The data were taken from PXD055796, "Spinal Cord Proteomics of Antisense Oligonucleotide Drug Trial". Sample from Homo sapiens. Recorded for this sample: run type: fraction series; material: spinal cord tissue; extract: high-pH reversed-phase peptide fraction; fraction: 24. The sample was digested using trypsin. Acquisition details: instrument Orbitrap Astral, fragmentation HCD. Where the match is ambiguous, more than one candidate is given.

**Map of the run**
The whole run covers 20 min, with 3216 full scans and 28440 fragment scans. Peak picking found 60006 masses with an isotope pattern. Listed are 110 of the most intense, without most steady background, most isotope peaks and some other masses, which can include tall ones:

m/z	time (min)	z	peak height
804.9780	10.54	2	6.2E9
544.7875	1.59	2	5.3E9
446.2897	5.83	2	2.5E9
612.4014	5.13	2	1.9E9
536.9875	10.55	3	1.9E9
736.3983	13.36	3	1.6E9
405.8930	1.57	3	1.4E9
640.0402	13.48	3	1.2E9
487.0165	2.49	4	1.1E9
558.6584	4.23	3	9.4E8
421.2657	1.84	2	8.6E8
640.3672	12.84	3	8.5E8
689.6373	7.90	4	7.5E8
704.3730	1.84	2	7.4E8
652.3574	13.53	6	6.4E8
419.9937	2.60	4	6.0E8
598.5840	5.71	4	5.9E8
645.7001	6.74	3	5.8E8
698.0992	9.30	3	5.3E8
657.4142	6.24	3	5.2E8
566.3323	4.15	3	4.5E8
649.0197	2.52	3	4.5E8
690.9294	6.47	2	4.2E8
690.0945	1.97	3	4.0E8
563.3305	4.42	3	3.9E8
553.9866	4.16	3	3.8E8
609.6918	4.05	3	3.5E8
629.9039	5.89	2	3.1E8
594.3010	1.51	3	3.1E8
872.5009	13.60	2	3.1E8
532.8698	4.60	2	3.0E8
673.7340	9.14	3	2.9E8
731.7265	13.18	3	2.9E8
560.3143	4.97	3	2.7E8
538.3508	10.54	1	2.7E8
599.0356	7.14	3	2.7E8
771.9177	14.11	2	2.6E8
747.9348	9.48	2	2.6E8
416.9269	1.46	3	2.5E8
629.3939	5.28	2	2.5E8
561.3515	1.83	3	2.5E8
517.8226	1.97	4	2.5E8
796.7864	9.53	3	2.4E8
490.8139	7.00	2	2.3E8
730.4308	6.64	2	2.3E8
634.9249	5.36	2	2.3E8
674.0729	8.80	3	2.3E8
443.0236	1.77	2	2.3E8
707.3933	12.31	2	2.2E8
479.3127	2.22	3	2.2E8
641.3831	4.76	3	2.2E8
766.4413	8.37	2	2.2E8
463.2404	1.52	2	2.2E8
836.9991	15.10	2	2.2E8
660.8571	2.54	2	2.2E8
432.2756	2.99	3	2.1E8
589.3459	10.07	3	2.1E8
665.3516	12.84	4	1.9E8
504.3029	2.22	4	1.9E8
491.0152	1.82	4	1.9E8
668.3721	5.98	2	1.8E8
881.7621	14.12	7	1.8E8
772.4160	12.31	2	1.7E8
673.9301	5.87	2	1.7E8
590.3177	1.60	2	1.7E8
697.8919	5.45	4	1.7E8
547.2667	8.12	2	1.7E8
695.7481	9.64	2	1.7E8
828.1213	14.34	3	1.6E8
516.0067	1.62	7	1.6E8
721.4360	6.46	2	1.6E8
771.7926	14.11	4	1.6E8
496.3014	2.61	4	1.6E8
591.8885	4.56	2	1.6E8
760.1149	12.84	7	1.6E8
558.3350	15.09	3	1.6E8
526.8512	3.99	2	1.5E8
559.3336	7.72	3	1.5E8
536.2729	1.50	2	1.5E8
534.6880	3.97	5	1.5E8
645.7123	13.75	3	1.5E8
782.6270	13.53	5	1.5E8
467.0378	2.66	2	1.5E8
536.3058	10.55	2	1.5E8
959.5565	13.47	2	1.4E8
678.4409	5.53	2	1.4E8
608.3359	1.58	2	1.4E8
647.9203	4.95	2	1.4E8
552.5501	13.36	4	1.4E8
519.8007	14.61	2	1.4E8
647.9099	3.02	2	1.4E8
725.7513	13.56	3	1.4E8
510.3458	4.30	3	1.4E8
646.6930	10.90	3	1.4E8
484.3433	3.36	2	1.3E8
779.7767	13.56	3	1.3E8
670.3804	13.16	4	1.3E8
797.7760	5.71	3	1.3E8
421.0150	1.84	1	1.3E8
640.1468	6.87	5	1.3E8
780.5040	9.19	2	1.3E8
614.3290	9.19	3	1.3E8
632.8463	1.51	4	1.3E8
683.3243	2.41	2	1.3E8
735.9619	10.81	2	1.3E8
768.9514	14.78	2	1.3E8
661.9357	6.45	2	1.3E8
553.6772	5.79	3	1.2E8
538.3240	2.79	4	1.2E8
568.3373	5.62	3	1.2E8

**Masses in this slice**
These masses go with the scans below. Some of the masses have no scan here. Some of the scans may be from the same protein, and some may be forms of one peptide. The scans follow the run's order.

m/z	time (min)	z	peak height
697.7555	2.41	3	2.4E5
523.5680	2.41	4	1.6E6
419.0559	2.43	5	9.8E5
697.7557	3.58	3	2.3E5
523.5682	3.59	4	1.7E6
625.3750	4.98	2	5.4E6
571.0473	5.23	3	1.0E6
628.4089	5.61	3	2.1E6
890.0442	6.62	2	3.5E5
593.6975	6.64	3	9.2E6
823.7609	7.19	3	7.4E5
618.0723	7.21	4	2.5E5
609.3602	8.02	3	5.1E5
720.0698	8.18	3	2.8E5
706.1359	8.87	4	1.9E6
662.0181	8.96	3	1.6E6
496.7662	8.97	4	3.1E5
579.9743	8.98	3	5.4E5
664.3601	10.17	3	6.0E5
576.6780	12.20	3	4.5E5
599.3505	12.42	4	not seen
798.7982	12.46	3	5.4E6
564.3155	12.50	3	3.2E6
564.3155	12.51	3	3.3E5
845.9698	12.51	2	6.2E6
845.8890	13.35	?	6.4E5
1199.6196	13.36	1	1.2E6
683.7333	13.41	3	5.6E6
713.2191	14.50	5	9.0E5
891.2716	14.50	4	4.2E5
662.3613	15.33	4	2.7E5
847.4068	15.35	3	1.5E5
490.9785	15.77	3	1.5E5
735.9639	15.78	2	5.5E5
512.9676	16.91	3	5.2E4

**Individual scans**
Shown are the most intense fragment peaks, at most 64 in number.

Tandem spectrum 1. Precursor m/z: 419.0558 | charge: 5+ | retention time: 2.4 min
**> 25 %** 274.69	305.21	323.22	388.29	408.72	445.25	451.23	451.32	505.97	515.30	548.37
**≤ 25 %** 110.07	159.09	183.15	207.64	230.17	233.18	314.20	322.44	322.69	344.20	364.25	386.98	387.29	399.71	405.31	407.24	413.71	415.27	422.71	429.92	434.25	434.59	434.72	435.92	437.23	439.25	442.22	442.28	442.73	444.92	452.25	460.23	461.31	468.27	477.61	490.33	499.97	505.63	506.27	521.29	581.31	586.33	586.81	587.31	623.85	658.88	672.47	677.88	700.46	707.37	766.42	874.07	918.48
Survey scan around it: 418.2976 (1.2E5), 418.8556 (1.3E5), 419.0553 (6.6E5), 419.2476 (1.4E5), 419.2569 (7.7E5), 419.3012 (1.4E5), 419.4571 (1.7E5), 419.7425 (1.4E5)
Sequences that fit:
  [+304.2071]-ESWHGK[+304.2071]PLPK[+304.2071] [0.99]
Source protein: Transketolase (TKT, P29401)
Fragment annotation:
imm(H) 110.07
imm(W) 159.09
y2++ 274.69
whole tag 305.21
b4-H2O++ 413.71
b4++ 422.71
b5-H2O++ 442.22
b6+++ 445.25
b5++ 451.23
y1+ 451.32
b7+++ 477.61
internal-GK[+304.2071] 490.33
b8+++ 515.30
b2+ 521.29
y2+ 548.37
internal-GK[+304.2071]PL 700.46
b3+ 707.37

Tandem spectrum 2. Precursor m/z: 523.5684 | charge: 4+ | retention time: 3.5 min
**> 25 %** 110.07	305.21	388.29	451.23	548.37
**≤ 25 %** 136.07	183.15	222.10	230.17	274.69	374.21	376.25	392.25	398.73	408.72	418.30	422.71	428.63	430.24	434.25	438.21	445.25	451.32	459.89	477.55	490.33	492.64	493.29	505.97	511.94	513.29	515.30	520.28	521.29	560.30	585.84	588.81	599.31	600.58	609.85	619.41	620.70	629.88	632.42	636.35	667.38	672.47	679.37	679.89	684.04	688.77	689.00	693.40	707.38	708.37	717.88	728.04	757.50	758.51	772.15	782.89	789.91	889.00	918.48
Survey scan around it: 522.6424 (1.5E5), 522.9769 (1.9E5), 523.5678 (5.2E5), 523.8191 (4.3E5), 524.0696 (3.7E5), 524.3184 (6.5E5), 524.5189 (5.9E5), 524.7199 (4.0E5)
Same neutral mass as scan 1, in a different charge state. Recurring here: that scan's b2+, b4++, b5++, b6+++, b8+++, y1+, y2+ and y2++.
Sequences that fit:
  [+304.2071]-ESWHGK[+304.2071]PLPK[+304.2071] [0.99]
Source protein: Transketolase (TKT, P29401)
Fragment annotation:
imm(H) 110.07
y2++ 274.69
whole tag 305.21
b4++ 422.71
b1+ 434.25
b6+++ 445.25
b5++ 451.23
y1+ 451.32
internal-GK[+304.2071] 490.33
a2+ 493.29
b8+++ 515.30
b2+ 521.29
y2+ 548.37
b6++ 667.38
a3+ 679.37
y4+ 758.51

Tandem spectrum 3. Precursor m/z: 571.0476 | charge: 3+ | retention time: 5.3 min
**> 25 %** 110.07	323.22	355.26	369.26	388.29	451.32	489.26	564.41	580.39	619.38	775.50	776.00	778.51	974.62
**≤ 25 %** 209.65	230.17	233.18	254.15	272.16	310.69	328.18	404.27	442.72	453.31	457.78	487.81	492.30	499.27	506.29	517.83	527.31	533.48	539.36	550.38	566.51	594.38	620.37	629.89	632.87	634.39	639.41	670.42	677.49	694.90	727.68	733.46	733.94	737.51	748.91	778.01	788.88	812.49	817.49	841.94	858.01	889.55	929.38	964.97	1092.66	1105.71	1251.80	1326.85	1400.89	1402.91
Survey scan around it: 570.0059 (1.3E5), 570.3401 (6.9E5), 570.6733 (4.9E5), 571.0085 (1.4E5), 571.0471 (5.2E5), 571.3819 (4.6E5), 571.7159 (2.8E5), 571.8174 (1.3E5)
Sequences that fit:
  [+304.2071]-K[+304.2071]PAELLK[+304.2071] [0.95]
Source protein: Transketolase (TKT, P29401)
Fragment annotation:
b1++ 369.26
y1+ 451.32
b3++ 453.31
y6++ 487.81
b4++ 517.83
y2+ 564.41
y3+ 677.49
b1+ 737.51
y6+ 974.62

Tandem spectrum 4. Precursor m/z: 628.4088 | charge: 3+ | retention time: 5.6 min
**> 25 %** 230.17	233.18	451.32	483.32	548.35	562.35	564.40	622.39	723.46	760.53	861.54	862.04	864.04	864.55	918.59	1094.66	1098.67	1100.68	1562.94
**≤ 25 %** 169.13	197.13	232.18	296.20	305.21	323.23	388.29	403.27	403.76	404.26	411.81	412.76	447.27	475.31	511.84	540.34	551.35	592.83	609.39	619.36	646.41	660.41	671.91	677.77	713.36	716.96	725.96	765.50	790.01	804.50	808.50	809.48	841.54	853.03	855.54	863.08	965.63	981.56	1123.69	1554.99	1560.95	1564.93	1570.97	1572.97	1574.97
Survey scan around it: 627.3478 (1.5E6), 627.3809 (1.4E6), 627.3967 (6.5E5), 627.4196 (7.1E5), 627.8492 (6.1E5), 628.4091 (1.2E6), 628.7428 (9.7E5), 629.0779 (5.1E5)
Sequences that fit:
  [+304.2071]-K[+304.2071]LDGTPVIK[+304.2071] [0.98]
Source protein: Dynein axonemal light chain 1 (DNAL1, Q4LDG9)
Fragment annotation:
whole tag 305.21
y1+ 451.32
b3++ 483.32
b5++ 562.35
y2+ 564.40
b7++ 660.41
b8++ 716.96
y4+ 760.53
y6+ 918.59
b3+ 965.63
b5+ 1123.69

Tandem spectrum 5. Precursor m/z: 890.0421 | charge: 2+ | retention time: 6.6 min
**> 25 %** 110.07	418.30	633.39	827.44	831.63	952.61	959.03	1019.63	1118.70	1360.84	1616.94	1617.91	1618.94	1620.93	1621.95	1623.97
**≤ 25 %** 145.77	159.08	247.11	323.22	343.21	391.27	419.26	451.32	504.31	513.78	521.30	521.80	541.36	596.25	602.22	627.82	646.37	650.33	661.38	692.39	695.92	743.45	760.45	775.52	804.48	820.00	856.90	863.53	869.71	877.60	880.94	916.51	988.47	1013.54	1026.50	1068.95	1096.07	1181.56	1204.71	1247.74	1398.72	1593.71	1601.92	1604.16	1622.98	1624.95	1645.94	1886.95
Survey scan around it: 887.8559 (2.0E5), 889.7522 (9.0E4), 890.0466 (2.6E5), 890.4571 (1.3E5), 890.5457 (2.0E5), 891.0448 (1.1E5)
Sequences that fit:
  [+304.2071]-NIEVPFK[+304.2071]PAR [0.99]
Source protein: Cytoplasmic aconitate hydratase (ACO1, P21399)
Fragment annotation:
y3+ 343.21
a1+ 391.27
b1+ 419.26
a3+ 633.39
b3+ 661.38
b4+ 760.45
y4+ 775.52
y6+ 1019.63
y7+ 1118.70
y8+ 1247.74
y9+ 1360.84

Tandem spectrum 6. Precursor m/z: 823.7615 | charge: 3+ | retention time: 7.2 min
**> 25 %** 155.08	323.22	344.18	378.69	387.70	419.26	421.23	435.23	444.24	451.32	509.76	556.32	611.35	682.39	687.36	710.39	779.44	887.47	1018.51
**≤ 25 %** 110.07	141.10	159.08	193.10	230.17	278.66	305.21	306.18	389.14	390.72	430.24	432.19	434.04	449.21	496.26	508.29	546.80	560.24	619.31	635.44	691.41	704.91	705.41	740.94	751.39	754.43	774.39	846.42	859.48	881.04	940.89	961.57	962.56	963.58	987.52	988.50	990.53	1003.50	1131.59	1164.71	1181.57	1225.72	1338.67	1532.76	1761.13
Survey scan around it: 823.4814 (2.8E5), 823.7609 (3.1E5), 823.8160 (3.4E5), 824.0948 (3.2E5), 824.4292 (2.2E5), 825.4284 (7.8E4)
Sequences that fit:
  [+304.2071]-GGHMSLMLPGYNQPAC[+57.0215]K[+304.2071] [0.99]
Source protein: WD repeat-containing protein 7 (WDR7, Q9Y4E6)
Fragment annotation:
imm(H) 110.07
internal-PG 155.08
b3++ 278.66
whole tag 305.21
y2++ 306.18
b4++ 344.18
b5-H2O++ 378.69
b5++ 387.70
b2+ 419.26
internal-PGYN 432.19
b6-H2O++ 435.23
b6++ 444.24
y1+ 451.32
b7++ 509.76
b3+ 556.32
internal-PGYNQ 560.24
y2+ 611.35
y3+ 682.39
b4+ 687.36
b5+ 774.39
y4+ 779.44
a6+ 859.48
b6+ 887.47
b7+ 1018.51
b8+ 1131.59
y9+ 1338.67

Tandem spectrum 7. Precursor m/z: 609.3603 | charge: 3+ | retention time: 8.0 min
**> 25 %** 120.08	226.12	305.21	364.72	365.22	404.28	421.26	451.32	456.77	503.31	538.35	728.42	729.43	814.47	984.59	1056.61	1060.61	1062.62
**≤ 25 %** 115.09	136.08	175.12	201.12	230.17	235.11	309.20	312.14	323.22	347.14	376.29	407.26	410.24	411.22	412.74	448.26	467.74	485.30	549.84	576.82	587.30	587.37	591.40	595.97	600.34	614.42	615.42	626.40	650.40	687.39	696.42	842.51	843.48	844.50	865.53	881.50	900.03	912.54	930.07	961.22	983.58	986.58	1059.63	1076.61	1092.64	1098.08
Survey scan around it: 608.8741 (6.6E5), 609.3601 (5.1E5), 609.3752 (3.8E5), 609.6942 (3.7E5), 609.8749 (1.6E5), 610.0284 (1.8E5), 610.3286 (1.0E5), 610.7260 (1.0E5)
Sequences that fit:
  [+304.2071]-PTPQLAAFSASK[+304.2071] [0.99]
Source protein: Inactive hydroxysteroid dehydrogenase-like protein 1 (HSDL1, Q3SXM5)
Fragment annotation:
imm(F) 120.08
whole tag 305.21
internal-PQLA 410.24
y1+ 451.32
b2-H2O+ 485.30
b2+ 503.31
y2+ 538.35
y4+ 696.42
b4+ 728.42
y5+ 843.48
b6+ 912.54
b7+ 983.58

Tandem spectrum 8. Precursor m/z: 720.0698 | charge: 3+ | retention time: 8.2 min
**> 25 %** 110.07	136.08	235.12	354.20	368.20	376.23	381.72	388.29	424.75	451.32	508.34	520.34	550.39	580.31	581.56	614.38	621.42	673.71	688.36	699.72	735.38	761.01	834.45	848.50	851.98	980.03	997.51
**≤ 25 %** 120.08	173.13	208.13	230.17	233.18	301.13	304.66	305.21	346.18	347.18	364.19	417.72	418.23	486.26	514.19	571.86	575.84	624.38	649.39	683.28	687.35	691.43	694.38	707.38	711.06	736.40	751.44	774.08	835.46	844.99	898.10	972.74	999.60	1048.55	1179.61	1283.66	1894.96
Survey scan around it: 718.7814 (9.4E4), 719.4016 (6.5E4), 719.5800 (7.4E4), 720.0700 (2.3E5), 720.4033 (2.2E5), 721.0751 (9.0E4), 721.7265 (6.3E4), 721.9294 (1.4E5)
Sequences that fit:
  [+304.2071]-C[+57.0215]GNVVYISIPHYK[+304.2071] [0.99]
Source protein: La-related protein 7 (LARP7, Q4G0J3)
Fragment annotation:
imm(H) 110.07
imm(Y) 136.08
whole tag 305.21
internal-YIS 364.19
y3++ 376.23
y4++ 424.75
y1+ 451.32
y2+ 614.38
a4+ 707.38
b4+ 735.38
y3+ 751.44
b5+ 834.45
y4+ 848.50
b6+ 997.51
b8-H2O+ 1179.61

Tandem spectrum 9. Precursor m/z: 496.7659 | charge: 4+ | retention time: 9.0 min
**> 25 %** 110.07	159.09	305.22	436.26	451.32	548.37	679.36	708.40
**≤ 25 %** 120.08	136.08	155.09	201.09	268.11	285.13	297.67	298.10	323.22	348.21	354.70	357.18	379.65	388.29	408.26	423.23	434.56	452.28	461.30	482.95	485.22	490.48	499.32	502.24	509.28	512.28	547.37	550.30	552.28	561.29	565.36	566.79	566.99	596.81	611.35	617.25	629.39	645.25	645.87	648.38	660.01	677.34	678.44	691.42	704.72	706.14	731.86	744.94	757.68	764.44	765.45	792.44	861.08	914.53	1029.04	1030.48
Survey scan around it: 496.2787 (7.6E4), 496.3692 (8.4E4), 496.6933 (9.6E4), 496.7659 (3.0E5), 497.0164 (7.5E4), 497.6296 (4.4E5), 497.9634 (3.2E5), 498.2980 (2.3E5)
Sequences that fit:
  [+304.2071]-MWGLAEFHC[+57.0215]PK[+304.2071] [0.99]
Source protein: Shiftless antiviral inhibitor of ribosomal frameshifting protein (SHFL, Q9NUL5)
Fragment annotation:
imm(H) 110.07
imm(F) 120.08
imm(W) 159.09
internal-AE 201.09
internal-FH 285.13
internal-HC[+57.0215] 298.10
whole tag 305.22
y3++ 354.70
a1+ 408.26
y4++ 423.23
b1+ 436.26
y1+ 451.32
internal-AEFH 485.22
y2+ 548.37
y6-H2O++ 552.28
y6++ 561.29
y7++ 596.81
b3+ 679.36
y3+ 708.40
a4+ 764.44
b4+ 792.44

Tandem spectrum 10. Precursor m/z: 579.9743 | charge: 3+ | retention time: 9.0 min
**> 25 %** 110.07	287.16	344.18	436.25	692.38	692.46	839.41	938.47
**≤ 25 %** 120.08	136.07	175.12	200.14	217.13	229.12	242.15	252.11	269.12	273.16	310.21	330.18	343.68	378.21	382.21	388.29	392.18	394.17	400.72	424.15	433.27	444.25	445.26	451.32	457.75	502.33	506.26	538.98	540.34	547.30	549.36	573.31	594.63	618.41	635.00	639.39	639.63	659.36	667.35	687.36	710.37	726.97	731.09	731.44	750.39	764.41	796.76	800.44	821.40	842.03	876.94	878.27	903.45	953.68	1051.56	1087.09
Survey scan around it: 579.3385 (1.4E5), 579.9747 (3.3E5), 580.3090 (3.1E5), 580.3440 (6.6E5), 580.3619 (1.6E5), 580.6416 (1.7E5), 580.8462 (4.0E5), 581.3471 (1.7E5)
Sequences that fit:
  [+304.2071]-MHNIVEYMLQR [0.99]
Source protein: Transportin-1 (TNPO1, Q92973)
Fragment annotation:
imm(H) 110.07
imm(Y) 136.07
y1+ 175.12
internal-VE 229.12
internal-LQ 242.15
internal-HN 252.11
b2++ 287.16
b3++ 344.18
internal-VEY 392.18
b4++ 400.72
internal-EYM 424.15
b1+ 436.25
b6-NH3++ 506.26
y4+ 547.30
b2+ 573.31
a3+ 659.36
b3+ 687.36
y5+ 710.37
b4+ 800.44
y6-H2O+ 821.40
y6+ 839.41
y7+ 938.47
y8+ 1051.56

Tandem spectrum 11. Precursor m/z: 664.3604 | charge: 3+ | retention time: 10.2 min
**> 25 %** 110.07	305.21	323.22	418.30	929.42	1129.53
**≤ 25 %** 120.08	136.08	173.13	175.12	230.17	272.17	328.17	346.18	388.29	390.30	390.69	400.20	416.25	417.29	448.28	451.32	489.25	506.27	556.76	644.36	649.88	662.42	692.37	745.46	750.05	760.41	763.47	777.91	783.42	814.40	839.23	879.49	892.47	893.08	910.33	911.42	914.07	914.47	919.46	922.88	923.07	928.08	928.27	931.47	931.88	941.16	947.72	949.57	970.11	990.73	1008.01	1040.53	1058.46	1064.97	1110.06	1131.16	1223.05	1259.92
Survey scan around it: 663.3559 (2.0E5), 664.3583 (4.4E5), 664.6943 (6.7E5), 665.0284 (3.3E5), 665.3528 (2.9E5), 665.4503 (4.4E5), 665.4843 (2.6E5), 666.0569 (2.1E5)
Sequences that fit:
  [+304.2071]-IPFTVSLDNGHSFPR [0.99]
Source protein: Sushi domain-containing protein 2 (SUSD2, Q9UGT4)
Fragment annotation:
imm(H) 110.07
imm(F) 120.08
y1+ 175.12
y2+ 272.17
whole tag 305.21
internal-PFT-H2O 328.17
internal-PFT 346.18
a1+ 390.30
b1+ 418.30
y4-NH3+ 489.25
y4+ 506.27
y10-NH3++ 556.76
b3+ 662.42
b4-H2O+ 745.46
b4+ 763.47
b12-H2O++ 777.91
y7+ 814.40
y8-H2O+ 911.42
y8+ 929.42
b6+ 949.57
y10+ 1129.53

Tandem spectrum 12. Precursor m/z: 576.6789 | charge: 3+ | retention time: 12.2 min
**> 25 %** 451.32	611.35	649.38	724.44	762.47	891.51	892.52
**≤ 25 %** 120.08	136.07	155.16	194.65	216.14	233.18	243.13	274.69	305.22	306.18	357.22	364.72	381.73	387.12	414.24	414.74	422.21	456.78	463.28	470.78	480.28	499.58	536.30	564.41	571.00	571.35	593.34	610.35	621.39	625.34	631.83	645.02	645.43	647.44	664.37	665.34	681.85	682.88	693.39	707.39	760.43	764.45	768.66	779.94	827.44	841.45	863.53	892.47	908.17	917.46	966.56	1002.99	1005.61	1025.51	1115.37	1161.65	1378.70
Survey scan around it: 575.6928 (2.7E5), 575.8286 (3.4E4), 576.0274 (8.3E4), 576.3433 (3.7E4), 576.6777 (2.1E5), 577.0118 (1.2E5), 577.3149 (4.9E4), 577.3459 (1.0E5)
Sequences that fit:
  [+304.2071]-SSGLLELIC[+57.0215]K[+304.2071] [0.99]
Source protein: Calcium homeostasis modulator protein 5 (CALHM5, Q8N5C1)
Fragment annotation:
internal-LE 243.13
y2++ 306.18
y1+ 451.32
b3+ 536.30
precursor-NH3+++ 571.00
y2-H2O+ 593.34
y2+ 611.35
a4+ 621.39
b4+ 649.38
y3+ 724.44
b5+ 762.47
b6+ 891.51
y5+ 966.56

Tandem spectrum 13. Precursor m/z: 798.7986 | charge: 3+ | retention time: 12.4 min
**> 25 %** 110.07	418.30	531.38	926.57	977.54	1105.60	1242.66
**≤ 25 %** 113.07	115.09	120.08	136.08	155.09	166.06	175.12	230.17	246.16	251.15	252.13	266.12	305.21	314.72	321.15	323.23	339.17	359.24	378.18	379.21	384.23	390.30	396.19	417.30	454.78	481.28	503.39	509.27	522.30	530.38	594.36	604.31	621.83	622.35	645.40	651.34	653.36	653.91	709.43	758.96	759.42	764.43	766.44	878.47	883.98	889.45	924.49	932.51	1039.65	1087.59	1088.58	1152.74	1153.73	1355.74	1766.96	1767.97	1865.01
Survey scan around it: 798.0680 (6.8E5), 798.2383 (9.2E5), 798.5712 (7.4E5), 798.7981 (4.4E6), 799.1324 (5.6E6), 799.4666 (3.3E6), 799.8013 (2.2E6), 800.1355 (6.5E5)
Sequences that fit:
  [+304.2071]-IIPPGSGIIHQVNLEYLAR [0.99]
Source protein: Cytoplasmic aconitate hydratase (ACO1, P21399)
Fragment annotation:
imm(H) 110.07
imm(Y) 136.08
y1+ 175.12
y2+ 246.16
internal-IH 251.15
internal-PPG 252.13
internal-HQ 266.12
whole tag 305.21
internal-PPGS 339.17
y3+ 359.24
internal-IHQ 379.21
a1+ 390.30
internal-PPGSG 396.19
b1+ 418.30
a2+ 503.39
internal-PPGSGI 509.27
y4+ 522.30
b2+ 531.38
y10++ 621.83
b10++ 645.40
y5+ 651.34
b11++ 709.43
b12++ 758.96
y6+ 764.43
y7+ 878.47
y16++ 883.98
b7+ 926.57
y17++ 932.51
y8+ 977.54
b8+ 1039.65
y9-H2O+ 1087.59
y9-NH3+ 1088.58
y9+ 1105.60
b9+ 1152.74
y10+ 1242.66
y11+ 1355.74
y16+ 1766.96
y16+ M+1 1767.97

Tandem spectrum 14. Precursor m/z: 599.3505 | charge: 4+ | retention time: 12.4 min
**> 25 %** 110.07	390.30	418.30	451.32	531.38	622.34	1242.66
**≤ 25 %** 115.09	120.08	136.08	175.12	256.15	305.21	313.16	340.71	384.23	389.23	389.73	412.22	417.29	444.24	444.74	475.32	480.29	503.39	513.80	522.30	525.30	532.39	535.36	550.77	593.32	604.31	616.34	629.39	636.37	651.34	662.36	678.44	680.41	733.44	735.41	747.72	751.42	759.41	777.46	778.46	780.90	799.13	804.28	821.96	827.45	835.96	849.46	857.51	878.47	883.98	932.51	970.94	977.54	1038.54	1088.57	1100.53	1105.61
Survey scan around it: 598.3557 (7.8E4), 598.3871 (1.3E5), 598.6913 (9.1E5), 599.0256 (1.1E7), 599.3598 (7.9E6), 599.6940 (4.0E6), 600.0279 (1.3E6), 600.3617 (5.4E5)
The same neutral mass as scan 13, in a different charge state and at about the same time. Shared peaks include that scan's y4+, y5+, y7+, y8+, y9+, y10+, y16++ and y17++.
Sequences that fit:
  [+304.2071]-IIPPGSGIIHQVNLEYLAR [0.99]
Source protein: Cytoplasmic aconitate hydratase (ACO1, P21399)
Fragment annotation:
imm(H) 110.07
imm(Y) 136.08
y1+ 175.12
whole tag 305.21
a1+ 390.30
internal-PGSGI 412.22
b1+ 418.30
a2+ 503.39
y4+ 522.30
internal-PGSGII 525.30
b2+ 531.38
y5+ 651.34
y7+ 878.47
y16++ 883.98
y17++ 932.51
y8+ 977.54
y9-NH3+ 1088.57
y9+ 1105.61
y10+ 1242.66

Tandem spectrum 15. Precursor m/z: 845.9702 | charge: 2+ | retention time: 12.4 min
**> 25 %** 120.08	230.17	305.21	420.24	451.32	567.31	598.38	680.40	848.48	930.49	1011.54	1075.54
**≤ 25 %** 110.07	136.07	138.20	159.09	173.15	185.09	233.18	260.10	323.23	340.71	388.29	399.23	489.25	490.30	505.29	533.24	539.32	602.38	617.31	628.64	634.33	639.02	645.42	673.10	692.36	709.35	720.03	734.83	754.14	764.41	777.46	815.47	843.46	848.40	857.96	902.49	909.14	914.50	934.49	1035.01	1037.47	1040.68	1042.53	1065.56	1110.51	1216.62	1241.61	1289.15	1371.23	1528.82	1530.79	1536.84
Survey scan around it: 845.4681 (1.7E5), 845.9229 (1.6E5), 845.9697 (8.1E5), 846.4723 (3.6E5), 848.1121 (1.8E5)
Sequences that fit:
  [+304.2071]-DFLYSYFK[+304.2071] [0.99]
Source protein: Leukotriene A-4 hydrolase (LTA4H, P09960)
Fragment annotation:
imm(F) 120.08
imm(Y) 136.07
whole tag 305.21
b1+ 420.24
y1+ 451.32
a2+ 539.32
b2+ 567.31
y2+ 598.38
b3+ 680.40
b4+ 843.46
y4+ 848.48
a5+ 902.49
b5+ 930.49
y5+ 1011.54
b6-H2O+ 1075.54

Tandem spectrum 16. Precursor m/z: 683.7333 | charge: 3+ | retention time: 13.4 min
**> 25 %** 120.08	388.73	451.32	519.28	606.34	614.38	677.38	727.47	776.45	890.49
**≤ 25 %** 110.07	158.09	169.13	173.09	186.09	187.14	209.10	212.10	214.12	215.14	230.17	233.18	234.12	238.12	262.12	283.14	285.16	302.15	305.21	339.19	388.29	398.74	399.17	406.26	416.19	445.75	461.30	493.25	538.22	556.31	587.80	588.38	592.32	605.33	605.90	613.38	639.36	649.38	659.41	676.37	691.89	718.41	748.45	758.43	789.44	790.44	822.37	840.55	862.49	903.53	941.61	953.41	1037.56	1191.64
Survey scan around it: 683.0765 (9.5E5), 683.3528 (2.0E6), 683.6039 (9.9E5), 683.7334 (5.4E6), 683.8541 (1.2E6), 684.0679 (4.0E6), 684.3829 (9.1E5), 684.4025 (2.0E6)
Sequences that fit:
  [+304.2071]-TAEAVNFATLLYK[+304.2071] [0.99]
Source protein: Ankyrin-1 (ANK1, P16157)
Fragment annotation:
imm(F) 120.08
internal-AT 173.09
internal-TL-CO 187.14
internal-VN 214.12
internal-TL 215.14
internal-NF-CO 234.12
internal-NF 262.12
internal-AVN 285.16
whole tag 305.21
b1+ 406.26
y1+ 451.32
b3+ 606.34
y2+ 614.38
a4+ 649.38
b4+ 677.38
y3+ 727.47
a5+ 748.45
b5-H2O+ 758.43
b5+ 776.45
y4+ 840.55
a6+ 862.49
b6+ 890.49
y5+ 941.61
b7+ 1037.56
b9-H2O+ 1191.64

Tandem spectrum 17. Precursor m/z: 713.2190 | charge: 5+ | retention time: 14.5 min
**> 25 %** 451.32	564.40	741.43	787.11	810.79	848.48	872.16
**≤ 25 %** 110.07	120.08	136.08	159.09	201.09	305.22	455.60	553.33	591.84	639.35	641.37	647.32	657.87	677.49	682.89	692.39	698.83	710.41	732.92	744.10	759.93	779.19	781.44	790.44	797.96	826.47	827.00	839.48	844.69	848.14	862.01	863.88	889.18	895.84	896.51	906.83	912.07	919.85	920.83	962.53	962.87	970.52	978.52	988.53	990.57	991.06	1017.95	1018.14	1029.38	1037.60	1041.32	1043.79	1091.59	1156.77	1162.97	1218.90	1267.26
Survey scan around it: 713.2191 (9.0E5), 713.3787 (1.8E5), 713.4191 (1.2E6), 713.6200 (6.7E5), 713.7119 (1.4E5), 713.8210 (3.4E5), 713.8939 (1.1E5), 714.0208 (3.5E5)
Sequences that fit:
  [+304.2071]-SK[+304.2071]DDQVTVIGAGVTLHEALAAAELLK[+304.2071] [0.99]
Source protein: Transketolase (TKT, P29401)
Fragment annotation:
imm(H) 110.07
internal-EA 201.09
whole tag 305.22
y1+ 451.32
y2+ 564.40
b5++ 591.84
b6++ 641.37
y3+ 677.49
b7-H2O++ 682.89
b8-NH3++ 732.92
b8++ 741.43
b16+++ 744.10
b17+++ 787.11
b9++ 797.96
b18+++ 810.79
b10++ 826.47
b19+++ 848.48
b11++ 862.01
b20+++ 872.16
b21+++ 895.84
b23+++ 962.53
b23+++ M+1 962.87
b14++ 990.57
b14++ M+1 991.06

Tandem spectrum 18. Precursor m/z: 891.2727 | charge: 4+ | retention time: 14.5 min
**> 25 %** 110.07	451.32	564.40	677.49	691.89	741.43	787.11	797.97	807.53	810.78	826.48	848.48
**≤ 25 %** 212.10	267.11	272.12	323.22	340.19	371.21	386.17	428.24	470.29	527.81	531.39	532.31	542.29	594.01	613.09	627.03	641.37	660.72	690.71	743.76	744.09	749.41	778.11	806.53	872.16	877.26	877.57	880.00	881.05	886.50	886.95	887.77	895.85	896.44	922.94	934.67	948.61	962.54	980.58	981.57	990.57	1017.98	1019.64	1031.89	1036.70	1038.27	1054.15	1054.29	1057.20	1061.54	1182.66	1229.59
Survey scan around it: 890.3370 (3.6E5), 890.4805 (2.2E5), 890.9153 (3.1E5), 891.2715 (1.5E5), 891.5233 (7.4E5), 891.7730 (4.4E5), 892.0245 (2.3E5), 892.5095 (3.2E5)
The same neutral mass as scan 17, at another charge and at about the same time. Recurring here: that scan's b18+++, b19+++, b20+++, b21+++, b23+++, y1+, y2+ and y3+.
Sequences that fit:
  [+304.2071]-SK[+304.2071]DDQVTVIGAGVTLHEALAAAELLK[+304.2071] [0.99]
Source protein: Transketolase (TKT, P29401)
Fragment annotation:
imm(H) 110.07
internal-HE 267.11
internal-AAE 272.12
y1+ 451.32
b3++ 470.29
b4++ 527.81
y2+ 564.40
b6++ 641.37
y3+ 677.49
b7++ 691.89
b8++ 741.43
b16+++ 744.09
b17+++ 787.11
b9++ 797.97
y4+ 806.53
b2-NH3+ 807.53
b18+++ 810.78
b10++ 826.48
b19+++ 848.48
b20+++ 872.16
y5+ 877.57
b21+++ 895.85
y6+ 948.61
b23+++ 962.54
b14-H2O++ 981.57
b14++ 990.57
y7+ 1019.64
b5+ 1182.66

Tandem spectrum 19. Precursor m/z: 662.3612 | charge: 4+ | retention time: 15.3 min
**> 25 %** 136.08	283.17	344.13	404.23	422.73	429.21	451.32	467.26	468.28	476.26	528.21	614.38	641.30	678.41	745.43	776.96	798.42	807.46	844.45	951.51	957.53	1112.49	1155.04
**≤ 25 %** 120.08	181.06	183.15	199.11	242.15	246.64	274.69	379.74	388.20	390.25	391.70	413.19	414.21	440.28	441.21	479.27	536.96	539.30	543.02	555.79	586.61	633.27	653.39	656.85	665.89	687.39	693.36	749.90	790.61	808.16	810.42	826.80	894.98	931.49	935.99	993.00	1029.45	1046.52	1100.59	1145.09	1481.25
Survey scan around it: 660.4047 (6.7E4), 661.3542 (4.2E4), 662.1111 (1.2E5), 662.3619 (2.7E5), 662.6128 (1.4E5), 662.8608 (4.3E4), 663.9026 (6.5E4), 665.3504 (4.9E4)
Sequences that fit:
  [+304.2071]-YPLESGVPLPSPMDLMYK[+304.2071] picked at isotope +1 [0.99]
Source protein: 1-phosphatidylinositol 4,5-bisphosphate phosphodiesterase beta-1 (PLCB1, Q9NQ66)
Fragment annotation:
imm(Y) 136.08
internal-PMD 344.13
internal-PSPM 413.19
a1+ 440.28
y1+ 451.32
b1+ 468.28
internal-PSPMD 528.21
y2+ 614.38
internal-PSPMDL 641.30
b3+ 678.41
y9++ 693.36
y3+ 745.43
y10++ 749.90
y11++ 798.42
b4+ 807.46
b6+ 951.51

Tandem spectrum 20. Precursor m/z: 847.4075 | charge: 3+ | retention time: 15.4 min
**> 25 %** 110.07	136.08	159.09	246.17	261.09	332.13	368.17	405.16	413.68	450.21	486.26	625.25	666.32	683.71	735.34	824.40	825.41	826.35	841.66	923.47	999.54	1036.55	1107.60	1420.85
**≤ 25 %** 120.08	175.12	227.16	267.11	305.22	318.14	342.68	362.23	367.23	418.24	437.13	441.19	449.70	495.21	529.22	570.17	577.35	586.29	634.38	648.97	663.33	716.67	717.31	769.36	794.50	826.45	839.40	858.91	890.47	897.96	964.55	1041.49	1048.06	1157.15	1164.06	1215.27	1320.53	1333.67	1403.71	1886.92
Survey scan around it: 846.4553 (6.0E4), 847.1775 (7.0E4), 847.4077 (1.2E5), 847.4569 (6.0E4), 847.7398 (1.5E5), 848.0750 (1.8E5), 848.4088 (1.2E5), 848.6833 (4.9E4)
Sequences that fit:
  [+304.2071]-SC[+57.0215]NC[+57.0215]YMEALALVGAWYTAR [0.90]
Source protein: Inactive hydroxysteroid dehydrogenase-like protein 1 (HSDL1, Q3SXM5)
Fragment annotation:
imm(Y) 136.08
imm(W) 159.09
y1+ 175.12
whole tag 305.22
internal-MEA 332.13
b3+ 666.32
y7+ 824.40
b4+ 826.35
y8+ 923.47
y9+ 1036.55
y10+ 1107.60
b8+ 1320.53
y13-NH3+ 1403.71

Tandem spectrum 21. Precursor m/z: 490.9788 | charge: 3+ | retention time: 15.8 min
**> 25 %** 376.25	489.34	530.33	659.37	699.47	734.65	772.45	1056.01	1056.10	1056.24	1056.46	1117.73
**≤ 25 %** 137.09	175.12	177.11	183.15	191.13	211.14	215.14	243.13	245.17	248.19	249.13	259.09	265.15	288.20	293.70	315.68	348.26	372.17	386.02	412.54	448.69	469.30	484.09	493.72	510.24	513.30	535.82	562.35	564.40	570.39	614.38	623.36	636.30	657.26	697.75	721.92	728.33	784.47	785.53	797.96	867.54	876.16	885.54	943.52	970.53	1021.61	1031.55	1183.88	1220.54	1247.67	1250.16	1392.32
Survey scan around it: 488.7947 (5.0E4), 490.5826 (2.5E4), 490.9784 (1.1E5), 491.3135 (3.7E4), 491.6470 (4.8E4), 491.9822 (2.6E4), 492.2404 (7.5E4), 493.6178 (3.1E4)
Sequences that fit:
  [+304.2071]-ALPILEELLR [0.99]
Source protein: Protein O-mannosyl-transferase TMTC3 (TMTC3, Q6ZXV5)
Fragment annotation:
y1+ 175.12
y2+ 288.20
a1+ 348.26
internal-LEE 372.17
b1+ 376.25
b2+ 489.34
y4-NH3+ 513.30
y4+ 530.33
y5+ 659.37
b4+ 699.47
y6+ 772.45
y7-H2O+ 867.54
y7+ 885.54

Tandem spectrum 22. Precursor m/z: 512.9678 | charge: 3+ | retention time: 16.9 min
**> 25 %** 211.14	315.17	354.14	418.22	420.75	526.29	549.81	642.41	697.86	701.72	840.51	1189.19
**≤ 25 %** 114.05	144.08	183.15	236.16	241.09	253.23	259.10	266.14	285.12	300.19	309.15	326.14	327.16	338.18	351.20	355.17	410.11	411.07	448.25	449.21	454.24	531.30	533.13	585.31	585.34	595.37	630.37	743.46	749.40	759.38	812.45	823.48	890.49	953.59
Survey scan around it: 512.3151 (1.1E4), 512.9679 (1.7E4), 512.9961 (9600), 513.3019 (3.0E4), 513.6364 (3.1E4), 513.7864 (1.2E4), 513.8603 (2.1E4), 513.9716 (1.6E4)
Sequences that fit:
  [+42.0106]-AGNSLVLPIVLWGR [0.99]
Source protein: WD repeat-containing protein 7 (WDR7, Q9Y4E6)
Fragment annotation:
b1+ 114.05
internal-GNS-H2O 241.09
internal-GNS 259.10
b3+ 285.12
internal-SLV 300.19
internal-NSL 315.17
b4-H2O+ 354.14
y3+ 418.22
y7++ 420.75
y4+ 531.30
y5+ 630.37
y6+ 743.46
y7-NH3+ 823.48
y7+ 840.51
b9-NH3+ 890.49
y8+ 953.59

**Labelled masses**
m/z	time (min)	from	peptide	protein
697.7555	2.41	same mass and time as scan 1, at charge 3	[+304.2071]-ESWHGK[+304.2071]PLPK[+304.2071]	TKT
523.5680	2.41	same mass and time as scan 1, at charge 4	[+304.2071]-ESWHGK[+304.2071]PLPK[+304.2071]	TKT
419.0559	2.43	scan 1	[+304.2071]-ESWHGK[+304.2071]PLPK[+304.2071]	TKT
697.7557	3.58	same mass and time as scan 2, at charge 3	[+304.2071]-ESWHGK[+304.2071]PLPK[+304.2071]	TKT
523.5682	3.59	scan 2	[+304.2071]-ESWHGK[+304.2071]PLPK[+304.2071]	TKT
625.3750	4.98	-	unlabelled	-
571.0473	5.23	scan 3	[+304.2071]-K[+304.2071]PAELLK[+304.2071]	TKT
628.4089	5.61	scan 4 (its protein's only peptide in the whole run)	[+304.2071]-K[+304.2071]LDGTPVIK[+304.2071]	DNAL1 (rests on one peptide)
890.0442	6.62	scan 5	[+304.2071]-NIEVPFK[+304.2071]PAR	ACO1
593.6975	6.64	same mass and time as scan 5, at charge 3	[+304.2071]-NIEVPFK[+304.2071]PAR	ACO1
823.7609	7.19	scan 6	[+304.2071]-GGHMSLMLPGYNQPAC[+57.0215]K[+304.2071]	WDR7
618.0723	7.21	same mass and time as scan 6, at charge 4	[+304.2071]-GGHMSLMLPGYNQPAC[+57.0215]K[+304.2071]	WDR7
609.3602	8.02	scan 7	[+304.2071]-PTPQLAAFSASK[+304.2071]	HSDL1
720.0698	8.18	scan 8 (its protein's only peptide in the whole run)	[+304.2071]-C[+57.0215]GNVVYISIPHYK[+304.2071]	LARP7 (rests on one peptide)
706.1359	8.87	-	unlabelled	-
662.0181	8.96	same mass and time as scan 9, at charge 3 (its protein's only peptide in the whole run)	[+304.2071]-MWGLAEFHC[+57.0215]PK[+304.2071]	SHFL (rests on one peptide)
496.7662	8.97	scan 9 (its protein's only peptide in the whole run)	[+304.2071]-MWGLAEFHC[+57.0215]PK[+304.2071]	SHFL (rests on one peptide)
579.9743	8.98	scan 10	[+304.2071]-MHNIVEYMLQR	TNPO1
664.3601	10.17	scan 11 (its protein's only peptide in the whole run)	[+304.2071]-IPFTVSLDNGHSFPR	SUSD2 (rests on one peptide)
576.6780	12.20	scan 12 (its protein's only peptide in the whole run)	[+304.2071]-SSGLLELIC[+57.0215]K[+304.2071]	CALHM5 (rests on one peptide)
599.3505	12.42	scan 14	[+304.2071]-IIPPGSGIIHQVNLEYLAR	ACO1
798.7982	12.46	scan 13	[+304.2071]-IIPPGSGIIHQVNLEYLAR	ACO1
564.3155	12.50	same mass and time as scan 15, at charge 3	[+304.2071]-DFLYSYFK[+304.2071]	LTA4H
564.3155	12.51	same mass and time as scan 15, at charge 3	[+304.2071]-DFLYSYFK[+304.2071]	LTA4H
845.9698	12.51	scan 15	[+304.2071]-DFLYSYFK[+304.2071]	LTA4H
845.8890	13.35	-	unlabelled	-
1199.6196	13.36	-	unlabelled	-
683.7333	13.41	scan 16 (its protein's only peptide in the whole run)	[+304.2071]-TAEAVNFATLLYK[+304.2071]	ANK1 (rests on one peptide)
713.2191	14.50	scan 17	[+304.2071]-SK[+304.2071]DDQVTVIGAGVTLHEALAAAELLK[+304.2071]	TKT
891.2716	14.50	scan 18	[+304.2071]-SK[+304.2071]DDQVTVIGAGVTLHEALAAAELLK[+304.2071]	TKT
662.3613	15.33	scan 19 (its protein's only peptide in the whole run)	[+304.2071]-YPLESGVPLPSPMDLMYK[+304.2071] picked at isotope +1	PLCB1 (rests on one peptide)
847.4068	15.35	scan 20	[+304.2071]-SC[+57.0215]NC[+57.0215]YMEALALVGAWYTAR	HSDL1
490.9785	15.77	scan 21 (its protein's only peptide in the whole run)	[+304.2071]-ALPILEELLR	TMTC3 (rests on one peptide)
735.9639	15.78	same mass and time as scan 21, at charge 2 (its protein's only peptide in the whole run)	[+304.2071]-ALPILEELLR	TMTC3 (rests on one peptide)
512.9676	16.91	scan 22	[+42.0106]-AGNSLVLPIVLWGR	WDR7

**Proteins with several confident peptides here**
- Scans 1, 2, 3, 17 and 18: 3 peptides of Transketolase (TKT, P29401). These scans cover residues 255-264, 498-523 and 597-603 of its 623 residues.
- Scans 5, 13 and 14: 2 peptides of Cytoplasmic aconitate hydratase (ACO1, P21399). These scans cover residues 73-82 and 169-187 of its 889 residues.
- Scans 6 and 22: 2 peptides of WD repeat-containing protein 7 (WDR7, Q9Y4E6). These scans cover residues 2-15 and 841-857 of its 1490 residues.
- Scans 7 and 20: 2 peptides of Inactive hydroxysteroid dehydrogenase-like protein 1 (HSDL1, Q3SXM5). These scans cover residues 17-35 and 211-222 of its 330 residues.